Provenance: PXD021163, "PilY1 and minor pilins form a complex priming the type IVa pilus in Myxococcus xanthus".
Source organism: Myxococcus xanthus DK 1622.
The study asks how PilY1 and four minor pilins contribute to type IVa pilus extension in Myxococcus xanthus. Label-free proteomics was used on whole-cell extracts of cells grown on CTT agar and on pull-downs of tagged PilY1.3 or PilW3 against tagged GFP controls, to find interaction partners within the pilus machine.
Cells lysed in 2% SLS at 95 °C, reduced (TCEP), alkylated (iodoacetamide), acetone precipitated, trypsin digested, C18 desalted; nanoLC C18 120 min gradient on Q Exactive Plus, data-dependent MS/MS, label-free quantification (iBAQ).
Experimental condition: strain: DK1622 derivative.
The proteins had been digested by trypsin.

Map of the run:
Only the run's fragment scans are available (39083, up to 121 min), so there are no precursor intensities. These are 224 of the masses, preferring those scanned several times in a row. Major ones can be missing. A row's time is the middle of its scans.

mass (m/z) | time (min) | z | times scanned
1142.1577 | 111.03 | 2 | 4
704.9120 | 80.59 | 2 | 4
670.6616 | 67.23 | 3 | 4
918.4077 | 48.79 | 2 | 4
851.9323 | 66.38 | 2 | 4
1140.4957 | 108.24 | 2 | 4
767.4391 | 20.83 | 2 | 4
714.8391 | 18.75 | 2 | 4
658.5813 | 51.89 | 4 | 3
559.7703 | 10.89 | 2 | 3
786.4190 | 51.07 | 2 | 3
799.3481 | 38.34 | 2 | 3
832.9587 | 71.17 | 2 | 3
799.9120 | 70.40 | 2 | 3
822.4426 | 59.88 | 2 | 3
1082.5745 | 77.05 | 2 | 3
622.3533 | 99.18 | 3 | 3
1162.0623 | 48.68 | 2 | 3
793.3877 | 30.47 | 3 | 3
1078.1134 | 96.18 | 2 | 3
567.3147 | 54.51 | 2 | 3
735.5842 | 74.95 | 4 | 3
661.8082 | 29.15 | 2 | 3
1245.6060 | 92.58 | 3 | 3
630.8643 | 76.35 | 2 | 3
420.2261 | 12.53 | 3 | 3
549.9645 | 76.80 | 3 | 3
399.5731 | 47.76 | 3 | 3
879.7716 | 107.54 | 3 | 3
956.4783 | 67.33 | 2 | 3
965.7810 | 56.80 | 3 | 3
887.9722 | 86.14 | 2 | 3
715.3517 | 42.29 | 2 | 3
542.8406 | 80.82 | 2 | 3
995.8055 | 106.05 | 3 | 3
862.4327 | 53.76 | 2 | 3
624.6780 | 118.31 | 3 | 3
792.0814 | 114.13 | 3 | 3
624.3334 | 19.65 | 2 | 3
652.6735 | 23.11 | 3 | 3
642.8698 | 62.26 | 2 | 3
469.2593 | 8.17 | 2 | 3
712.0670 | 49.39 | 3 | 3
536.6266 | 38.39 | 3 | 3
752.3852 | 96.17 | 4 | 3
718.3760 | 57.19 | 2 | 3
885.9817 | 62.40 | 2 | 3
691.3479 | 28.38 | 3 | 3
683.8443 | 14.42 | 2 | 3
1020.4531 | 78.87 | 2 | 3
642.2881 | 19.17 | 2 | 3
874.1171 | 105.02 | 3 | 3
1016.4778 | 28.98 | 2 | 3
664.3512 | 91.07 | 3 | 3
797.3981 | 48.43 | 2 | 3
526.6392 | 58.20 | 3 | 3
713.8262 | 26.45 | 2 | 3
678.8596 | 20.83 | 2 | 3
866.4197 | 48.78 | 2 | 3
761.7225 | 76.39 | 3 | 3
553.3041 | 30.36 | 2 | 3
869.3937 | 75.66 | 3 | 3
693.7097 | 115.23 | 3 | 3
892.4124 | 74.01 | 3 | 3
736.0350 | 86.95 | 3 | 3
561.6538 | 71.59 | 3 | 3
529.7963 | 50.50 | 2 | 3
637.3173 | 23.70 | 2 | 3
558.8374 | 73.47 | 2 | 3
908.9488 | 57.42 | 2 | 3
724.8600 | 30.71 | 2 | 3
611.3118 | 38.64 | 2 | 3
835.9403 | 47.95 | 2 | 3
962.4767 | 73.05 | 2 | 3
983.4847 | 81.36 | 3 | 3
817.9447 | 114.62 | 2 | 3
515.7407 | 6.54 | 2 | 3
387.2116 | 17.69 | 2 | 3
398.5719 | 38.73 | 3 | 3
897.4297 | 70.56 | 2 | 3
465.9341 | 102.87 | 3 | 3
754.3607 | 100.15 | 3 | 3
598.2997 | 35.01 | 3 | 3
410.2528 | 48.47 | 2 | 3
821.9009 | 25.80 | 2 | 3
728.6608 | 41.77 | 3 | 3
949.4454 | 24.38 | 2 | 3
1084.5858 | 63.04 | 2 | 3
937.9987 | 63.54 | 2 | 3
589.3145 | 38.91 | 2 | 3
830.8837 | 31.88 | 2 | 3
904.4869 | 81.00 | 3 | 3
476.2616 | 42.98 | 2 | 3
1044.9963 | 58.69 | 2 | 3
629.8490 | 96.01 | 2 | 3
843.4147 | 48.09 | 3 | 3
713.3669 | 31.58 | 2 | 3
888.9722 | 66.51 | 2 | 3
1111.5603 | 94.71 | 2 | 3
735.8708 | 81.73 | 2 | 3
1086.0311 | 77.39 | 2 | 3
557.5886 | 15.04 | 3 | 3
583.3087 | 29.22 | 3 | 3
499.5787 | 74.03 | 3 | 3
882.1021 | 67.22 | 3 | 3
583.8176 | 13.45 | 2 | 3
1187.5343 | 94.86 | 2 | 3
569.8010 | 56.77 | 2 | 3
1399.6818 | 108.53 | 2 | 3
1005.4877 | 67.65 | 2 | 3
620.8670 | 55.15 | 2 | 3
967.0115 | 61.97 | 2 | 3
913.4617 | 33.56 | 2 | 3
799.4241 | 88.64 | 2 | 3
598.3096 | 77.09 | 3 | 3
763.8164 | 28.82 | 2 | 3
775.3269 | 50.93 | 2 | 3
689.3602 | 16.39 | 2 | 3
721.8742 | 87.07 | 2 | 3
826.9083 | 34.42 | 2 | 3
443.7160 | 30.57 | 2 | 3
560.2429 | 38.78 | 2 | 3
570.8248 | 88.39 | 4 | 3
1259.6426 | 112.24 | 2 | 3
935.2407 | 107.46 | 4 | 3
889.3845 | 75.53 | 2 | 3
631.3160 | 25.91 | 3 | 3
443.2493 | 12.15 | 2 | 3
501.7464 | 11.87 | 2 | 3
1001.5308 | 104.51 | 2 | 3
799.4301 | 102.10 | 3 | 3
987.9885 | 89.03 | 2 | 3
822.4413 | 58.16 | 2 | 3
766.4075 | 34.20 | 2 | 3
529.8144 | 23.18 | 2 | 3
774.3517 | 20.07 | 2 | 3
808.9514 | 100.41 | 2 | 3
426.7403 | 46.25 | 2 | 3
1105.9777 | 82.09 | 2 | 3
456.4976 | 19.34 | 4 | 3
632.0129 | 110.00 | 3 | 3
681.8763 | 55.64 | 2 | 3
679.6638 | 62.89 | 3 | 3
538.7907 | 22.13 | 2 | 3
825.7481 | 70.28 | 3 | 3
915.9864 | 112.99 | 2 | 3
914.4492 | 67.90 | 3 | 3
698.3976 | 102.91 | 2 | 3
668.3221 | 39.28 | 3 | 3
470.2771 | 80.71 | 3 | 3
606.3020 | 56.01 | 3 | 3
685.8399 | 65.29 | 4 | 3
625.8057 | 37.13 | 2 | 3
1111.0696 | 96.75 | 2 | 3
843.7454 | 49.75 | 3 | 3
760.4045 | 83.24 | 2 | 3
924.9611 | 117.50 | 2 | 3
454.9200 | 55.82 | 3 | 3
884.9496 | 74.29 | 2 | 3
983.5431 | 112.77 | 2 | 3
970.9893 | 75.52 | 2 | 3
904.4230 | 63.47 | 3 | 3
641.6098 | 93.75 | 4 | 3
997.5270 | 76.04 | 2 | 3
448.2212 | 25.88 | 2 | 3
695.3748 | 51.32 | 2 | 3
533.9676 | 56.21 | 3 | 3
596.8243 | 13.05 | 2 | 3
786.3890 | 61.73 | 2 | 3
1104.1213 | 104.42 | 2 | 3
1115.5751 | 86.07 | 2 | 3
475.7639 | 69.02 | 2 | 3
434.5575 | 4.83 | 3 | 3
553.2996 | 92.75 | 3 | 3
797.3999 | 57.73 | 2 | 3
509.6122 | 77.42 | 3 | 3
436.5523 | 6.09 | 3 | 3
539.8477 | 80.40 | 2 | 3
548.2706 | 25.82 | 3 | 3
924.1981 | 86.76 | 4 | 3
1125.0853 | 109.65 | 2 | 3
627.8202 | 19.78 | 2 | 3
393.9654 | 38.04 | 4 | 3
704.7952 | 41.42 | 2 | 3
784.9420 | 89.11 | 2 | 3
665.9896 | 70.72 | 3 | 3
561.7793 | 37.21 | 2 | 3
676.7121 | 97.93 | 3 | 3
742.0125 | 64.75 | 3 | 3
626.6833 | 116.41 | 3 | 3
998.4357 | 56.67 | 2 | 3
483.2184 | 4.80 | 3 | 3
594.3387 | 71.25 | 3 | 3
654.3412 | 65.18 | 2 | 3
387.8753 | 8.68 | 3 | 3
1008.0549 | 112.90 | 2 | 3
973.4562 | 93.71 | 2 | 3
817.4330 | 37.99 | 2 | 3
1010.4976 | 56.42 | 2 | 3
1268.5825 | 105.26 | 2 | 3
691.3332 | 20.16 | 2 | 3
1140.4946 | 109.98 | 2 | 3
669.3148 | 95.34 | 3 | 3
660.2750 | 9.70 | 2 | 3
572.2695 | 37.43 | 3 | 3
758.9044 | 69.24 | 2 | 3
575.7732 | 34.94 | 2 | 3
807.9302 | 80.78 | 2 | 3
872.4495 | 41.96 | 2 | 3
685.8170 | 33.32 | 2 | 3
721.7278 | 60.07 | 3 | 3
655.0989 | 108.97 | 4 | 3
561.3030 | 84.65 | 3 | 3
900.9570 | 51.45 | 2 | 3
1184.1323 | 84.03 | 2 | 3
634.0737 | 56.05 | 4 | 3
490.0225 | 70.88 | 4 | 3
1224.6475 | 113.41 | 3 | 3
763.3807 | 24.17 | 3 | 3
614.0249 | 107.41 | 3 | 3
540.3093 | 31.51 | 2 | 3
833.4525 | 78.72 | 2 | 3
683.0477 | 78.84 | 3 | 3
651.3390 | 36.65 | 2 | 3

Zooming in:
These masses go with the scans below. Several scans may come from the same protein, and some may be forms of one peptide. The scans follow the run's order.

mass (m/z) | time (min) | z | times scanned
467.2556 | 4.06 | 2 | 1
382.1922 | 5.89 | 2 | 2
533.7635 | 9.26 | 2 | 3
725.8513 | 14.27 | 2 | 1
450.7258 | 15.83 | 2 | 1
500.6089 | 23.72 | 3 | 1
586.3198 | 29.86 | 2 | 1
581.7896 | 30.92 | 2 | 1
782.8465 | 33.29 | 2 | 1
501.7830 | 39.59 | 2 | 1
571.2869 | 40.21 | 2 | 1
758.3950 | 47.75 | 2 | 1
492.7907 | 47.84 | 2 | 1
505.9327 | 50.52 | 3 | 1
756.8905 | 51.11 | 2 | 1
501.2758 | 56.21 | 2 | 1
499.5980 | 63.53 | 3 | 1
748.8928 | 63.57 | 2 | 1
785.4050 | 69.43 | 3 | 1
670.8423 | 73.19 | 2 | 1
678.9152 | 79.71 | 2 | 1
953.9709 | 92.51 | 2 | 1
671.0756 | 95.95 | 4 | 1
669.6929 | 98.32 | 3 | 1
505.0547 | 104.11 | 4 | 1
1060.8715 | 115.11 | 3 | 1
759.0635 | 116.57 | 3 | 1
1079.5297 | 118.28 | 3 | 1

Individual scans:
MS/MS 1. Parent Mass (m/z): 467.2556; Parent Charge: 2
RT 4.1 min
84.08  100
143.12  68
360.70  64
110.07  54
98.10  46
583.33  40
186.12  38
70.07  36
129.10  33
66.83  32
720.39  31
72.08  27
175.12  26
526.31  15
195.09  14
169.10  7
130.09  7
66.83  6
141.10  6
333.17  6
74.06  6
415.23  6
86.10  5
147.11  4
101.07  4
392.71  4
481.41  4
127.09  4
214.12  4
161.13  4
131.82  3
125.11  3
Best hit: NVHGHITR (prob. 0.98)
Protein: Large ribosomal subunit protein uL2 (rplB, Q1D772)
Explained peaks: 72.08 imm. V, 74.06 imm. T, 86.10 imm. L/I, 110.07 imm. H, 175.12 y1+, 186.12 a2+, 195.09 internal HG, 214.12 b2+, 333.17 b3-H2O+, 360.70 y6++, 526.31 y4+, 583.33 y5+, 720.39 y6+

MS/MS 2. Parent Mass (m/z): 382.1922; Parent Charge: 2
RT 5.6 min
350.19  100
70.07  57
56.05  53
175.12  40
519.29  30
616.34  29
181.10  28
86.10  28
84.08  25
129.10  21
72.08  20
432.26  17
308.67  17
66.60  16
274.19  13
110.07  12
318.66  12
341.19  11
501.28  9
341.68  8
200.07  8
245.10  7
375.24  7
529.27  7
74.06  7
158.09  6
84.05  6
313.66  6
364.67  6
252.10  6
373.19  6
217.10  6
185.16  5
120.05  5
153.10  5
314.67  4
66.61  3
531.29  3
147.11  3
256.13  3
Best hit: M(ox)PSGTVR (prob. 0.99)
Protein: Large ribosomal subunit protein uL2 (rplB, Q1D772)
Explained peaks: 70.07 imm. P, 72.08 imm. V, 74.06 imm. T, 120.05 a1+, 158.09 y1-NH3+, 175.12 y1+, 181.10 b2-CH4SO+, 217.10 a2+, 245.10 b2+, 274.19 y2+, 308.67 y6++, 350.19 prec-CH4SO++, 373.19 prec-H2O++, 375.24 y3+, 432.26 y4+, 501.28 y5-H2O+, 519.29 y5+, 616.34 y6+

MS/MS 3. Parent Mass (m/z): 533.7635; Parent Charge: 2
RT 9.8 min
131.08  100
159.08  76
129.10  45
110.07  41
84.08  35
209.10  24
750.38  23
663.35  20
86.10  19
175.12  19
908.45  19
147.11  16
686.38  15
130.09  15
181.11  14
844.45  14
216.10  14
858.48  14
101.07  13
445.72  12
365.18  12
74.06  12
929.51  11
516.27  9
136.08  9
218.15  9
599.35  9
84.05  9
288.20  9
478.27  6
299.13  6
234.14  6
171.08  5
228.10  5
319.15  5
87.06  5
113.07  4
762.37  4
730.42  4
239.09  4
Best hit: SAGTSGQLM(ox)AK (prob. 0.99)
Protein: Large ribosomal subunit protein uL2 (rplB, Q1D772)
Explained peaks: 74.06 imm. T, 84.05 imm. Q-NH3, 84.08 imm. K-NH3, 86.10 imm. L/I, 101.07 imm. Q, 129.10 y1-H2O+, 130.09 y1-NH3+, 131.08 a2+, 147.11 y1+, 159.08 b2+, 216.10 b3+, 218.15 y2+, 299.13 b4-H2O+, 365.18 y3+, 445.72 y9-H2O++, 478.27 y4+, 599.35 y6-CH4SO+, 663.35 y6+, 686.38 y7-CH4SO+, 750.38 y7+, 844.45 y9-CH4SO+, 908.45 y9+

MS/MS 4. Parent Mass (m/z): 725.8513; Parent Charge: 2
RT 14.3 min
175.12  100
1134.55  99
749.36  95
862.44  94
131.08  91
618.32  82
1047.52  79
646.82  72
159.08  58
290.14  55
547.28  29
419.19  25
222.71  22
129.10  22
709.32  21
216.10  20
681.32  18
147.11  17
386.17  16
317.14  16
Relative to scan 3, this peptide measures about 384.18 Da heavier. Shared peaks include that scan's b2+ and b3+. Shifted by that mass: scan 3's y3+ to 749.36 (y6+ here), y4+ to 862.44 (y7+ here), y6+ to 1047.52 (y9+ here), y7+ to 1134.55 (y10+ here).
Best hit: SAGTSGQLMAKEDR (prob. 0.99)
Protein: Large ribosomal subunit protein uL2 (rplB, Q1D772)
Explained peaks: 131.08 a2+, 159.08 b2+, 175.12 y1+, 216.10 b3+, 290.14 y2+, 317.14 b4+, 386.17 b5-H2O+, 419.19 y3+, 547.28 y4+, 618.32 y5+, 646.82 y12++, 749.36 y6+, 862.44 y7+, 1047.52 y9+, 1134.55 y10+

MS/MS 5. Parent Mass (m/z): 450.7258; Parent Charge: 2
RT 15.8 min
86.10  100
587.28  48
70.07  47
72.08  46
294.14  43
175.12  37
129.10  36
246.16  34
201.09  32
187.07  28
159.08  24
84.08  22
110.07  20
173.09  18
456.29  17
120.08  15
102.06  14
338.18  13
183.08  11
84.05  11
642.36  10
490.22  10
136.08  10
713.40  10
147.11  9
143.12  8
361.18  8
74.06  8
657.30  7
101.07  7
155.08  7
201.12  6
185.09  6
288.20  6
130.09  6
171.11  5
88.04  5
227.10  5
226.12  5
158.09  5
Best hit: EALPEDAR (prob. 0.99)
Protein: PLD phosphodiesterase domain-containing protein (MXAN_4280, Q1D4G8)
Explained peaks: 70.07 imm. P, 84.05 imm. E-H2O, 86.10 imm. L/I, 88.04 imm. D, 102.06 a1+, 158.09 y1-NH3+, 159.08 internal DA-CO, 173.09 a2+, 175.12 y1+, 183.08 b2-H2O+, 187.07 internal DA, 201.09 b2+, 227.10 internal PE, 246.16 y2+, 294.14 y5++, 361.18 y3+, 490.22 y4+, 587.28 y5+

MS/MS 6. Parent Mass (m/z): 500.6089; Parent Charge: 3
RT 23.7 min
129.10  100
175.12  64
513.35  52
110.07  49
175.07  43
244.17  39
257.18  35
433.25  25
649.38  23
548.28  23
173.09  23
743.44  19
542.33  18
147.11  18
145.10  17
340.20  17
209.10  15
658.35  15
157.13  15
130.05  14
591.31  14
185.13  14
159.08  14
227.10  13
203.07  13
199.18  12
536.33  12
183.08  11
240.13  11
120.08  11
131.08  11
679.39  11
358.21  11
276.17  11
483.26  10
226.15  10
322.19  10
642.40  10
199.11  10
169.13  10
Best hit: DSPEKSLTEPLKR (prob. 0.99)
Protein: Large ribosomal subunit protein uL2 (rplB, Q1D772)
Explained peaks: 175.07 a2+, 175.12 y1+, 203.07 b2+, 257.18 y4++, 433.25 y11+++, 513.35 y4+, 536.33 y9++, 642.40 y5+, 649.38 y11++, 743.44 y6+

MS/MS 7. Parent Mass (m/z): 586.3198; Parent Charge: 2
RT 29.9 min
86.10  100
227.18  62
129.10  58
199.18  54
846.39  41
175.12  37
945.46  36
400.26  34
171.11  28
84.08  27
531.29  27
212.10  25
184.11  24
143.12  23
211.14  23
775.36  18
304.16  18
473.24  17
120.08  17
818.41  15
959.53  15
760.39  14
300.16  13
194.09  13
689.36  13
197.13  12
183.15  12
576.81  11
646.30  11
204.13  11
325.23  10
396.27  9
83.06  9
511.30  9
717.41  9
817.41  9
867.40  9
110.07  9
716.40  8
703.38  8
Best hit: ILVAEDSPTAR (prob. 0.99)
Protein: Protein-glutamate methylesterase/protein-glutamine glutaminase 4 (cheB4, Q1CX06)
Explained peaks: 86.10 imm. L/I, 143.12 internal VA-CO, 171.11 internal VA, 175.12 y1+, 199.18 a2+, 227.18 b2+, 300.16 internal VAE, 531.29 y5+, 775.36 y7+, 846.39 y8+, 945.46 y9+

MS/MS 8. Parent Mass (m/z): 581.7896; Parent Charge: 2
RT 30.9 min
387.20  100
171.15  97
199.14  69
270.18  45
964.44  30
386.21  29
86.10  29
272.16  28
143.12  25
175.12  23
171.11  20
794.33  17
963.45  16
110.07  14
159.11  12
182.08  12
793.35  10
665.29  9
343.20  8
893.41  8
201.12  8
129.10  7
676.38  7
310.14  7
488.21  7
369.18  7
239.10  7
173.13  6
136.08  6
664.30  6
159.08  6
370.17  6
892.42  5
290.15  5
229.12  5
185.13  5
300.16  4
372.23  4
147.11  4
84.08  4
Best hit: VVAVEYDPN(deam)R (prob. 0.98)
Protein: Large ribosomal subunit protein uL2 (rplB, Q1D772)
Explained peaks: 136.08 imm. Y, 143.12 internal VA-CO, 171.11 internal VA, 171.15 a2+, 175.12 y1+, 199.14 b2+, 201.12 internal VE-CO, 229.12 internal VE, 270.18 b3+, 290.15 y2+, 300.16 internal AVE, 370.17 y3-NH3+, 387.20 y3+, 665.29 y5+, 794.33 y6+, 893.41 y7+, 964.44 y8+

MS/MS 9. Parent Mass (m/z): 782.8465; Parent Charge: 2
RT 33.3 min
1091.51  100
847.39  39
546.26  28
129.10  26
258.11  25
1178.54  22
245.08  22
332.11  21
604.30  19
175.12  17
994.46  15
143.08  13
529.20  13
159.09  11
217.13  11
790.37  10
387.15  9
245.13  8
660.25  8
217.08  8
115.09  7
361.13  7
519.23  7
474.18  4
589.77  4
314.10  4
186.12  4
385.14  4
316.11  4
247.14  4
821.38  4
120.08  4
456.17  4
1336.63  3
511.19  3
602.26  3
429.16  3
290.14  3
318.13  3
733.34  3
Best hit: AADESPFGGEGGTVDR (prob. 0.99)
Protein: Universal stress family protein (MXAN_7164, Q1CWE6)
Explained peaks: 115.09 a2+, 120.08 imm. F, 143.08 b2+, 175.12 y1+, 217.08 internal ES, 217.13 internal PF-CO, 245.08 internal DE, 245.13 internal PF, 258.11 b3+, 290.14 y2+, 314.10 internal DES-H2O, 316.11 internal ADE, 332.11 internal DES, 387.15 b4+, 429.16 internal DESP, 456.17 b5-H2O+, 474.18 b5+, 546.26 y11++, 589.77 y12++, 604.30 y6+, 733.34 y7+, 790.37 y8+, 847.39 y9+, 994.46 y10+, 1091.51 y11+, 1178.54 y12+

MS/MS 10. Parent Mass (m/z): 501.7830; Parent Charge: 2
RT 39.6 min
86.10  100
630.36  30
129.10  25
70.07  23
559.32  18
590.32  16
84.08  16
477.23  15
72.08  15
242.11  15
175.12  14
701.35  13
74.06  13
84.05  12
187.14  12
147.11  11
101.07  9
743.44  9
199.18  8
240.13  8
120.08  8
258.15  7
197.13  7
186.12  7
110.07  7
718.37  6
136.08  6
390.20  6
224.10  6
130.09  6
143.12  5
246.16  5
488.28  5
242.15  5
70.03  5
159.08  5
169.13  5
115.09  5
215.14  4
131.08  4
Best hit: ASTLAAELAR (prob. 0.99)
Protein: Universal stress family protein (MXAN_7164, Q1CWE6)
Explained peaks: 74.06 imm. T, 84.05 imm. E-H2O, 86.10 imm. L/I, 131.08 a2+, 159.08 b2+, 175.12 y1+, 187.14 internal TL-CO, 197.13 internal TL-H2O, 215.14 internal TL, 242.11 b3-H2O+, 246.16 y2+, 488.28 y4+, 559.32 y5+, 630.36 y6+, 743.44 y7+

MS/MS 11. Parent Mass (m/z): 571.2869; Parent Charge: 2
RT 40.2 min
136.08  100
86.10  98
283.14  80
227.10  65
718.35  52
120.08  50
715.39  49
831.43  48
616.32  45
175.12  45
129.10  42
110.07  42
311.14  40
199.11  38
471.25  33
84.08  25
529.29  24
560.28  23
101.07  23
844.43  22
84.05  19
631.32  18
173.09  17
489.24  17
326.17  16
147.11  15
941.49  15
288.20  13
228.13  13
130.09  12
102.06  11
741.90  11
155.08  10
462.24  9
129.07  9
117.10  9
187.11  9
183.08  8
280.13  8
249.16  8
Best hit: YFLSAAGAGER (prob. 0.98)
Protein: non-specific serine/threonine protein kinase (MXAN_0933, Q1DDS9)
Explained peaks: 84.05 imm. E-H2O, 86.10 imm. L/I, 101.07 internal AG-CO, 102.06 imm. E, 120.08 imm. F, 129.07 internal AG, 136.08 imm. Y, 175.12 y1+, 283.14 a2+, 311.14 b2+, 489.24 y5+, 560.28 y6+, 631.32 y7+, 718.35 y8+, 831.43 y9+
Likely interfering peptide: EAPEVSPWAR/2 at m/z 571.29, with 529.29 y4+, 616.32 y5+, 715.39 y6+, 844.43 y7+, 941.49 y8+

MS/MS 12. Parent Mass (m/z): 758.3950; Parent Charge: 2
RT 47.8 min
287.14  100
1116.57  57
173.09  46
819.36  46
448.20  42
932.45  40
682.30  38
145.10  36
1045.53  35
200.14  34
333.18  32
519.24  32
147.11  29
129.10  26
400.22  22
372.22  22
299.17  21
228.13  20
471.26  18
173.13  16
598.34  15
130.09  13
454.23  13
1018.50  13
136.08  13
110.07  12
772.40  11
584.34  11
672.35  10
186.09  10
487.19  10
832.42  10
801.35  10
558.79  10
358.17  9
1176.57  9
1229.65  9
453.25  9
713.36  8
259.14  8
Best hit: TANIALLHYADGEK (prob. 0.99)
Protein: Large ribosomal subunit protein uL2 (rplB, Q1D772)
Explained peaks: 110.07 imm. H, 129.10 y1-H2O+, 130.09 y1-NH3+, 136.08 imm. Y, 145.10 a2+, 147.11 y1+, 173.09 b2+, 186.09 internal AN, 200.14 internal NI-CO, 228.13 internal NI, 259.14 a3+, 287.14 b3+, 299.17 internal ANI, 333.18 y3+, 372.22 a4+, 400.22 b4+, 448.20 y4+, 453.25 b5-H2O+, 454.23 b5-NH3+, 471.26 b5+, 487.19 internal HYAD, 519.24 y5+, 558.79 y10++, 584.34 b6+, 672.35 y12++, 682.30 y6+, 801.35 y7-H2O+, 819.36 y7+, 932.45 y8+, 1045.53 y9+, 1116.57 y10+, 1229.65 y11+

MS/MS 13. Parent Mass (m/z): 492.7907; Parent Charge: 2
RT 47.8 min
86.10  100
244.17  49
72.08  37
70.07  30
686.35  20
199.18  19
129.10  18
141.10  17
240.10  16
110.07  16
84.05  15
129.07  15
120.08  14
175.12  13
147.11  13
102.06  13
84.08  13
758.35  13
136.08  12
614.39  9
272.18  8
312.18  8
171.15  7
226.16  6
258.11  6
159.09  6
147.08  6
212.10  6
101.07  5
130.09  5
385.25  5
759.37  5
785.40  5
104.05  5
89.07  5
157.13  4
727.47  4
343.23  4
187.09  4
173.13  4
Best hit: EQLSALVPK (prob. 0.99)
Protein: Universal stress family protein (MXAN_7164, Q1CWE6)
Explained peaks: 70.07 imm. P, 72.08 imm. V, 84.05 imm. E-H2O, 84.08 imm. K-NH3, 86.10 imm. L/I, 101.07 imm. Q, 102.06 a1+, 129.10 y1-H2O+, 130.09 y1-NH3+, 147.11 y1+, 226.16 y2-H2O+, 240.10 b2-H2O+, 244.17 y2+, 258.11 b2+, 343.23 y3+, 614.39 y6+, 727.47 y7+

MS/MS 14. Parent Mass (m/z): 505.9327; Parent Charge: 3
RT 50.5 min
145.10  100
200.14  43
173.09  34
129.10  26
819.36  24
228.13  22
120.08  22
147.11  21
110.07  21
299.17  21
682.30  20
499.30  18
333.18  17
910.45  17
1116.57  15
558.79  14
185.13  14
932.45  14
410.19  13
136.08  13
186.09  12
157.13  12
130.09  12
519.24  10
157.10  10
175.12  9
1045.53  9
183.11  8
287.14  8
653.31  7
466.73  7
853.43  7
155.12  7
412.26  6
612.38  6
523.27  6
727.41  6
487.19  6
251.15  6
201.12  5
The same neutral mass as scan 12, in a different charge state, but 3 min later. Recurring here: scan 12's y3+, y5+, y6+, y7+, y8+, y9+, y10+ and y10++.
Best hit: TANIALLHYADGEK (prob. 0.99)
Protein: Large ribosomal subunit protein uL2 (rplB, Q1D772)
Explained peaks: 110.07 imm. H, 129.10 y1-H2O+, 130.09 y1-NH3+, 136.08 imm. Y, 145.10 a2+, 147.11 y1+, 157.13 internal IA-CO, 173.09 b2+, 185.13 internal IA, 186.09 internal AN, 200.14 internal NI-CO, 228.13 internal NI, 251.15 internal LH, 287.14 b3+, 299.17 internal ANI, 333.18 y3+, 410.19 y7++, 412.26 internal NIAL, 466.73 y8++, 487.19 internal HYAD, 519.24 y5+, 523.27 y9++, 558.79 y10++, 682.30 y6+, 819.36 y7+, 932.45 y8+, 1045.53 y9+, 1116.57 y10+

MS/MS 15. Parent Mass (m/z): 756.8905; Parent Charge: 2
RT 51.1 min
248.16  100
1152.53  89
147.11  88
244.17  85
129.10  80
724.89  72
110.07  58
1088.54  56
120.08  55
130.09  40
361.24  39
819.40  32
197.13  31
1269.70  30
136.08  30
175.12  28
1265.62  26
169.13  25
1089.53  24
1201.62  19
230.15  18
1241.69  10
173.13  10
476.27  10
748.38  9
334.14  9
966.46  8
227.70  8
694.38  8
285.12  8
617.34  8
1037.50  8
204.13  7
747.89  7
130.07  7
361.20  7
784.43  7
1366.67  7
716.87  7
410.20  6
Best hit: RLM(ox)TVSDFADITK (prob. 0.99)
Protein: Large ribosomal subunit protein uL2 (rplB, Q1D772)
Explained peaks: 120.08 imm. F, 129.10 y1-H2O+, 130.09 y1-NH3+, 147.11 y1+, 230.15 y2-H2O+, 248.16 y2+, 334.14 internal DFA, 361.24 y3+, 410.20 b7++, 476.27 y4+, 617.34 b5+, 694.38 y6+, 724.89 prec-CH4SO++, 747.89 prec-H2O++, 748.38 prec-NH3++, 819.40 b7+, 966.46 b8+, 1037.50 b9+, 1152.53 b10+, 1201.62 b11-CH4SO+, 1265.62 b11+, 1366.67 b12+

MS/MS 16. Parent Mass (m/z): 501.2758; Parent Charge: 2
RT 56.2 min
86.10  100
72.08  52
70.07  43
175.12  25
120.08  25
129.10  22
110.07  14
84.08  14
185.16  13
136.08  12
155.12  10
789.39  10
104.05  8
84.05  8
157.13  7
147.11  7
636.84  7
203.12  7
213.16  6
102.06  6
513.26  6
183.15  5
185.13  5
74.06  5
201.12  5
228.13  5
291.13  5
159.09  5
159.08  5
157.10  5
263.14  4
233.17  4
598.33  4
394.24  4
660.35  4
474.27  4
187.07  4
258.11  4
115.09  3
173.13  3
Best hit: LVEWLADR (prob. 0.95)
Protein: non-specific serine/threonine protein kinase (MXAN_0933, Q1DDS9)
Explained peaks: 72.08 imm. V, 84.05 imm. E-H2O, 86.10 imm. L/I, 102.06 imm. E, 157.13 internal LA-CO, 159.08 internal AD-CO, 159.09 imm. W, 175.12 y1+, 185.13 internal LA, 185.16 a2+, 187.07 internal AD, 213.16 b2+, 474.27 y4+, 660.35 y5+, 789.39 y6+

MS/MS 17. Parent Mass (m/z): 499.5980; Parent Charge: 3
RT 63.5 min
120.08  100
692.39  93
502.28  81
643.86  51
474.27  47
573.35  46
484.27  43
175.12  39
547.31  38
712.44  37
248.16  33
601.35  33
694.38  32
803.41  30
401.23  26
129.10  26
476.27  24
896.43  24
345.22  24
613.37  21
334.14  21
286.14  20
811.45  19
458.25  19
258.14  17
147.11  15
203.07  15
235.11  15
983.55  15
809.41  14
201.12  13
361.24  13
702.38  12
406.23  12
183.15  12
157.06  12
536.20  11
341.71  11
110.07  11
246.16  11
Against scan 15, this peptide measures about 15.99 Da lighter. The peaks in common include scan 15's y1+, y2+, y3+, y4+ and y6+. Moved by the same mass: scan 15's b5+ to 601.35, b7+ to 803.41.
Best hit: RLMTVSDFADITK (prob. 0.99)
Protein: Large ribosomal subunit protein uL2 (rplB, Q1D772)
Explained peaks: 120.08 imm. F, 129.10 y1-H2O+, 147.11 y1+, 201.12 b3++, 203.07 internal SD, 248.16 y2+, 334.14 internal DFA, 361.24 y3+, 401.23 b3+, 476.27 y4+, 484.27 b4-H2O+, 502.28 b4+, 547.31 y5+, 601.35 b5+, 694.38 y6+, 803.41 b7+, 809.41 y7+, 896.43 y8+
Likely interfering peptide: LPFRPLAEVEVAR/3 at m/z 499.62, with 175.12 y1+, 246.16 y2+, 345.22 y3+, 474.27 y4+, 702.38 y6+, 983.55 y9+

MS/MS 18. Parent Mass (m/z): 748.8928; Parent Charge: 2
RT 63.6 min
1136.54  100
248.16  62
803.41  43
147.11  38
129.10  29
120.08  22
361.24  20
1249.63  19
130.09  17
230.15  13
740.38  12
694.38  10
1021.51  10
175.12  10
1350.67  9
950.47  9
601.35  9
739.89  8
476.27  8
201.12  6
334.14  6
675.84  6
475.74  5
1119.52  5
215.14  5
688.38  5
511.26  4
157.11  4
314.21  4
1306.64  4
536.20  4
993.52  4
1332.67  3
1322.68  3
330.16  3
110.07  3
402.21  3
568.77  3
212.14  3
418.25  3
Same neutral mass as scan 17, in a different charge state and at about the same time. The peaks in common include scan 17's b5+, b7+, y1+, y2+, y3+, y4+ and y6+.
Best hit: RLMTVSDFADITK (prob. 0.99)
Protein: Large ribosomal subunit protein uL2 (rplB, Q1D772)
Explained peaks: 120.08 imm. F, 129.10 y1-H2O+, 130.09 y1-NH3+, 147.11 y1+, 201.12 internal TV, 215.14 internal IT, 230.15 y2-H2O+, 248.16 y2+, 330.16 internal DIT, 334.14 internal DFA, 361.24 y3+, 402.21 b7++, 475.74 b8++, 476.27 y4+, 511.26 b9++, 568.77 b10++, 601.35 b5+, 675.84 b12++, 688.38 b6+, 694.38 y6+, 739.89 prec-H2O++, 740.38 prec-NH3++, 803.41 b7+, 950.47 b8+, 993.52 a9+, 1021.51 b9+, 1119.52 b10-NH3+, 1136.54 b10+, 1249.63 b11+, 1322.68 a12+, 1332.67 b12-H2O+, 1350.67 b12+

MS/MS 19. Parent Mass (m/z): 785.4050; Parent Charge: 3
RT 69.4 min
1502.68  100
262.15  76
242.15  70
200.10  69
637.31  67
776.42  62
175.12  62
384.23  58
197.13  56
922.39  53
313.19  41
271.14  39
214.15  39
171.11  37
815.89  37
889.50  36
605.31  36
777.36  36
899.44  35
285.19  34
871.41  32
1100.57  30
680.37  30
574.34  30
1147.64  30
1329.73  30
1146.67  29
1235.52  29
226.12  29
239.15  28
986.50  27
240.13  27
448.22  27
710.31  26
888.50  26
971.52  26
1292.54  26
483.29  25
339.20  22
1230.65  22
Best hit: AGALAVLQKPLGPESPDFDADSR (prob. 0.99)
Protein: Protein-glutamate methylesterase/protein-glutamine glutaminase 4 (cheB4, Q1CX06)
Explained peaks: 171.11 internal AV, 175.12 y1+, 200.10 b3+, 214.15 internal LQ-CO, 242.15 internal LQ, 262.15 y2+, 285.19 a4+, 313.19 b4+, 384.23 b5+, 448.22 y4+, 483.29 b6+, 710.31 y6+, 815.89 y15++, 871.41 y16-NH3++, 922.39 y8+, 1235.52 y11+, 1292.54 y12+, 1502.68 y14+

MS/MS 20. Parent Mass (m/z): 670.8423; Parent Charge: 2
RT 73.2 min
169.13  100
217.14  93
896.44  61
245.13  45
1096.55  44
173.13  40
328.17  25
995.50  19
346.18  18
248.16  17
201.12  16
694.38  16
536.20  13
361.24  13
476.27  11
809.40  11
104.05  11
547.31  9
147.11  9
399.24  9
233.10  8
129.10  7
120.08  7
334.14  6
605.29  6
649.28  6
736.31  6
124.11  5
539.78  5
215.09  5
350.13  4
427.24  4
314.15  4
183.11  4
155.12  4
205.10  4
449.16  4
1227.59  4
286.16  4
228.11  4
Against scan 18, the neutral mass is about 156.10 Da lighter. Shared peaks include that scan's y1+, y2+, y3+, y4+ and y6+.
Best hit: LMTVSDFADITK (prob. 0.99)
Protein: Large ribosomal subunit protein uL2 (rplB, Q1D772)
Explained peaks: 104.05 imm. M, 120.08 imm. F, 129.10 y1-H2O+, 147.11 y1+, 173.13 internal TV-CO, 183.11 internal TV-H2O, 201.12 internal TV, 205.10 internal MT-CO, 215.09 internal MT-H2O, 217.14 a2+, 233.10 internal MT, 245.13 b2+, 248.16 y2+, 328.17 b3-H2O+, 334.14 internal DFA, 346.18 b3+, 350.13 internal SDF, 361.24 y3+, 427.24 b4-H2O+, 449.16 internal DFAD, 476.27 y4+, 539.78 y10-H2O++, 547.31 y5+, 605.29 y11-H2O++, 694.38 y6+, 809.40 y7+, 896.44 y8+, 995.50 y9+, 1096.55 y10+, 1227.59 y11+

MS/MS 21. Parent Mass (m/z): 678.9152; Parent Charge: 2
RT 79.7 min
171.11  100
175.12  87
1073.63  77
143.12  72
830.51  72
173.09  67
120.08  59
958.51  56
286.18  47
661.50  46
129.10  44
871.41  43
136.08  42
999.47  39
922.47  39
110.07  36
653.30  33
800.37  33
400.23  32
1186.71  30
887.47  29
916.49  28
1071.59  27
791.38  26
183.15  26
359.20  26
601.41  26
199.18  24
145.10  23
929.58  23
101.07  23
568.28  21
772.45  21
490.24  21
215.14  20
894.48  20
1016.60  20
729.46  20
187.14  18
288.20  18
Best hit: AVLGSVTQSLLLR (prob. 0.99)
Protein: Universal stress family protein (MXAN_7164, Q1CWE6)
Explained peaks: 101.07 imm. Q, 143.12 a2+, 171.11 b2+, 175.12 y1+, 288.20 y2+, 601.41 y5+, 729.46 y6+, 830.51 y7+, 929.58 y8+, 1016.60 y9+, 1073.63 y10+, 1186.71 y11+
Likely interfering peptide: ARPENPGSLIQAFYMPSR/3 at m/z 678.68, with 359.20 y3+, 490.24 y4+, 653.30 y5+, 800.37 y6+, 871.41 y7+, 922.47 b9+, 999.47 y8+

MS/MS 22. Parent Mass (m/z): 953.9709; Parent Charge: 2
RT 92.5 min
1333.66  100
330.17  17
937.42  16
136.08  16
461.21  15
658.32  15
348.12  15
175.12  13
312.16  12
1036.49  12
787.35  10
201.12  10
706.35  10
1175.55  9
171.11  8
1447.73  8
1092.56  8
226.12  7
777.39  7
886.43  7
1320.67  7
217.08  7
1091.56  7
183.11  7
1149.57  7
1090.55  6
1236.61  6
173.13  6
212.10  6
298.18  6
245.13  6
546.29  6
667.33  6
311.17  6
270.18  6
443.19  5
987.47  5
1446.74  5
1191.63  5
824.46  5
Best hit: LSEMLPSLVC(cam)APFESAR (prob. 0.99)
Protein: PLD phosphodiesterase domain-containing protein (MXAN_4280, Q1D4G8)
Explained peaks: 173.13 a2+, 175.12 y1+, 183.11 b2-H2O+, 201.12 b2+, 217.08 internal SE, 245.13 internal ML, 298.18 internal LPS, 312.16 b3-H2O+, 330.17 b3+, 348.12 internal SEM, 443.19 b4-H2O+, 461.21 b4+, 667.33 y12++, 706.35 y6+, 777.39 y7+, 937.42 y8+, 1036.49 y9+, 1149.57 y10+, 1236.61 y11+, 1333.66 y12+, 1446.74 y13+

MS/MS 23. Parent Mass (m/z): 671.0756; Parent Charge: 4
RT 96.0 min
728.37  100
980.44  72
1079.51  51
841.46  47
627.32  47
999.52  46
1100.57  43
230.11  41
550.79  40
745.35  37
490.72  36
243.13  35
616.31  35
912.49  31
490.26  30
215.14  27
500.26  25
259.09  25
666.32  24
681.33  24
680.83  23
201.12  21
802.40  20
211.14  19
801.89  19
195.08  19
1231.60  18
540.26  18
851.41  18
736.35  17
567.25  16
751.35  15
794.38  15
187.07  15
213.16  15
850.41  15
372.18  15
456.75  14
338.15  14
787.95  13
Best hit: TQEAHVQGEVLEEMTSAITHSLDR (prob. 0.99)
Protein: SH3b domain-containing protein (MXAN_3998, Q1D595)
Explained peaks: 187.07 internal GE, 201.12 internal SL, 213.16 internal VL, 215.14 internal IT, 230.11 b2+, 243.13 internal LE, 259.09 internal EE, 338.15 internal EAH, 372.18 internal LEE, 456.75 y8++, 490.26 y4+, 490.72 b9++, 500.26 y9++, 540.26 b10++, 550.79 y10++, 567.25 b5+, 616.31 y11++, 627.32 y5+, 666.32 b6+, 680.83 y12++, 681.33 y12++ M+1, 728.37 y6+, 736.35 y13-H2O++, 745.35 y13++, 794.38 b7+, 801.89 y14++, 802.40 y14++ M+1, 841.46 y7+, 851.41 b8+, 912.49 y8+, 980.44 b9+, 999.52 y9+, 1079.51 b10+, 1100.57 y10+, 1231.60 y11+

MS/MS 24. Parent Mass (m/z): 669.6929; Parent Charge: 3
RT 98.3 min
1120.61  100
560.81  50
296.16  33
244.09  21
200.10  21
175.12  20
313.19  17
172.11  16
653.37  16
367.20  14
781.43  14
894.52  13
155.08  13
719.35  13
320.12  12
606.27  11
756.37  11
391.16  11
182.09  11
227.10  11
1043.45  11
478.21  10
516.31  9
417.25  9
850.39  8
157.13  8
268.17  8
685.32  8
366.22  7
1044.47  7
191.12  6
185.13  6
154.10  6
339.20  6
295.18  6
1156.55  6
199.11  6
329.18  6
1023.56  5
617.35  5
Best hit: QALAFGDALPELQHVLER (prob. 0.99)
Protein: Universal stress family protein (MXAN_7164, Q1CWE6)
Explained peaks: 157.13 internal AL-CO, 172.11 a2+, 175.12 y1+, 182.09 b2-H2O+, 185.13 internal AL, 199.11 internal PE-CO, 200.10 b2+, 227.10 internal PE, 244.09 internal GDA, 295.18 b3-H2O+, 296.16 b3-NH3+, 313.19 b3+, 320.12 internal FGD, 366.22 b4-H2O+, 367.20 b4-NH3+, 391.16 internal AFGD, 417.25 y3+, 516.31 y4+, 560.81 y9++, 617.35 y10++, 653.37 y5+, 685.32 b7-H2O+, 756.37 b8-H2O+, 781.43 y6+, 894.52 y7+, 1023.56 y8+, 1120.61 y9+
Likely interfering peptide: HLGWYEAADLMIQGMDR/3 at m/z 669.32, with 478.21 y4+, 606.27 y5+, 719.35 y6+, 850.39 y7+, 1156.55 b10+

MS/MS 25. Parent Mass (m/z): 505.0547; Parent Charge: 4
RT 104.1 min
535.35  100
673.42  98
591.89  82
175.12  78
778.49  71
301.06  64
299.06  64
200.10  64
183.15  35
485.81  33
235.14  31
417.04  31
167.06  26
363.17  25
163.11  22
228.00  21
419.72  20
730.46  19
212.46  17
Best hit: AQYVPLYLVELVRGLKR (prob. 0.99)
Protein: non-specific serine/threonine protein kinase (MXAN_0933, Q1DDS9)
Explained peaks: 175.12 y1+, 200.10 b2+, 363.17 b3+, 485.81 y8++, 535.35 y9++, 591.89 y10++, 673.42 y11++, 778.49 y13++

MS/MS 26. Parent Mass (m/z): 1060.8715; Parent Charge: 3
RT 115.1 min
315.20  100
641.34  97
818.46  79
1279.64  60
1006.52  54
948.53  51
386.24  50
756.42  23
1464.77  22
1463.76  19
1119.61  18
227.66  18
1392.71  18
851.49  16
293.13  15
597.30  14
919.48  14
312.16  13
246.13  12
Best hit: unknown

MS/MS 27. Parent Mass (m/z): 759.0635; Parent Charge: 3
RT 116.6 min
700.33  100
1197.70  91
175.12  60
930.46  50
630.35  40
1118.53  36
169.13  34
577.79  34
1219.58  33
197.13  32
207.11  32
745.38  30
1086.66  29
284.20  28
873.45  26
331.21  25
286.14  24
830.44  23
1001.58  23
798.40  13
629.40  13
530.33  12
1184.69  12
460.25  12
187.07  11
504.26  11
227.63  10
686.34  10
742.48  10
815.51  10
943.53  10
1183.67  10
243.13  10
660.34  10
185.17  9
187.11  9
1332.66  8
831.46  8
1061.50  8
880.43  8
Best hit: AYGPASLAVILTGMGQDGLEGVR (prob. 0.99)
Protein: Protein-glutamate methylesterase/protein-glutamine glutaminase 4 (cheB4, Q1CX06)
Explained peaks: 175.12 y1+, 187.07 internal EG, 207.11 a2+, 243.13 internal LE, 284.20 internal LAV, 286.14 internal DGL, 331.21 y3+, 460.25 y4+, 630.35 y6+, 660.34 b7+, 745.38 y7+, 830.44 b9+, 873.45 y8+, 930.46 y9+, 943.53 b10+, 1061.50 y10+, 1118.53 y11+, 1219.58 y12+, 1332.66 y13+

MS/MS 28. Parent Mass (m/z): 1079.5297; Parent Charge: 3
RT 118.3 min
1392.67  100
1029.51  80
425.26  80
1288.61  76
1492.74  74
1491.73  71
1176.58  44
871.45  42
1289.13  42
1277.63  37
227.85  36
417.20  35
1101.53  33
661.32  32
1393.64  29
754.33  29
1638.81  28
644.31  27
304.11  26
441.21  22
Best hit: ISDTPFPSGQAPTDALFVDTFSASMLDHLR (prob. 0.90)
Protein: PLD phosphodiesterase domain-containing protein (MXAN_4280, Q1D4G8)
Explained peaks: 304.11 internal SDT, 417.20 b4+, 425.26 y3+, 441.21 internal PSGQA, 661.32 b6+, 871.45 y7+, 1029.51 y9+, 1101.53 b11+, 1176.58 y10+, 1277.63 y11+, 1288.61 y24++, 1392.67 y12+, 1491.73 y13+, 1638.81 y14+

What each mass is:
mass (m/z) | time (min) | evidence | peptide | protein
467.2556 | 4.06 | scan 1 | NVHGHITR | rplB
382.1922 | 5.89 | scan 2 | M(ox)PSGTVR | rplB
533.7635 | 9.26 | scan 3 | SAGTSGQLM(ox)AK | rplB
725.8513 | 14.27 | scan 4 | SAGTSGQLMAKEDR | rplB
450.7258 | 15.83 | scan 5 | EALPEDAR | PLD phosphodiesterase domain-containing protein (Q1D4G8)
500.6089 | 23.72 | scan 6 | DSPEKSLTEPLKR | rplB
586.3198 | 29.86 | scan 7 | ILVAEDSPTAR | cheB4
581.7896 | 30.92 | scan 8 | VVAVEYDPN(deam)R | rplB
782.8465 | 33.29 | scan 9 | AADESPFGGEGGTVDR | Universal stress family protein (Q1CWE6)
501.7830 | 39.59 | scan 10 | ASTLAAELAR | Universal stress family protein (Q1CWE6)
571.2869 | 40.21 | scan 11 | YFLSAAGAGER | non-specific serine/threonine protein kinase (Q1DDS9)
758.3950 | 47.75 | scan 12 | TANIALLHYADGEK | rplB
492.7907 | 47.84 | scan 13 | EQLSALVPK | Universal stress family protein (Q1CWE6)
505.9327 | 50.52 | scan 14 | TANIALLHYADGEK | rplB
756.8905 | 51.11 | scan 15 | RLM(ox)TVSDFADITK | rplB
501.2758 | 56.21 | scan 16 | LVEWLADR | non-specific serine/threonine protein kinase (Q1DDS9)
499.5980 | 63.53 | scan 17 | RLMTVSDFADITK | rplB
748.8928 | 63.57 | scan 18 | RLMTVSDFADITK | rplB
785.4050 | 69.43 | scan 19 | AGALAVLQKPLGPESPDFDADSR | cheB4
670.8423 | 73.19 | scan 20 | LMTVSDFADITK | rplB
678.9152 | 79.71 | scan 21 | AVLGSVTQSLLLR | Universal stress family protein (Q1CWE6)
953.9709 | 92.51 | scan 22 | LSEMLPSLVC(cam)APFESAR | PLD phosphodiesterase domain-containing protein (Q1D4G8)
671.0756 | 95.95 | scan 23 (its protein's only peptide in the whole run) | TQEAHVQGEVLEEMTSAITHSLDR | SH3b domain-containing protein (Q1D595) (rests on one peptide)
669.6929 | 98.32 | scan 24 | QALAFGDALPELQHVLER | Universal stress family protein (Q1CWE6)
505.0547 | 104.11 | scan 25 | AQYVPLYLVELVRGLKR | non-specific serine/threonine protein kinase (Q1DDS9)
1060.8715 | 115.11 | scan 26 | unassigned | -
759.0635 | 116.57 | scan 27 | AYGPASLAVILTGMGQDGLEGVR | cheB4
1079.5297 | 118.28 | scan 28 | ISDTPFPSGQAPTDALFVDTFSASMLDHLR | PLD phosphodiesterase domain-containing protein (Q1D4G8)

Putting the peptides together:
- Scans 1, 2, 3, 4, 6, 8, 12, 14, 15, 17, 18 and 20: 9 peptides of Large ribosomal subunit protein uL2 (rplB, Q1D772). These scans cover residues 14-39, 44-51, 79-102, 158-171 and 177-183 of its 281 residues.
- Scans 5, 22 and 28: 3 peptides of PLD phosphodiesterase domain-containing protein (MXAN_4280, Q1D4G8). These scans cover residues 178-215 and 443-459 of its 731 residues.
- Scans 7, 19 and 27: 3 peptides of Protein-glutamate methylesterase/protein-glutamine glutaminase 4 (cheB4, Q1CX06). These scans cover residues 8-18, 101-123 and 276-298 of its 353 residues.
- Scans 9, 10, 13, 21 and 24: 5 peptides of Universal stress family protein (MXAN_7164, Q1CWE6). These scans cover residues 29-38, 114-129, 206-223, 363-371 and 418-430 of its 443 residues.
- Scans 11, 16 and 25: 3 peptides of non-specific serine/threonine protein kinase (MXAN_0933, Q1DDS9). These scans cover residues 742-758, 786-793 and 892-902 of its 1337 residues.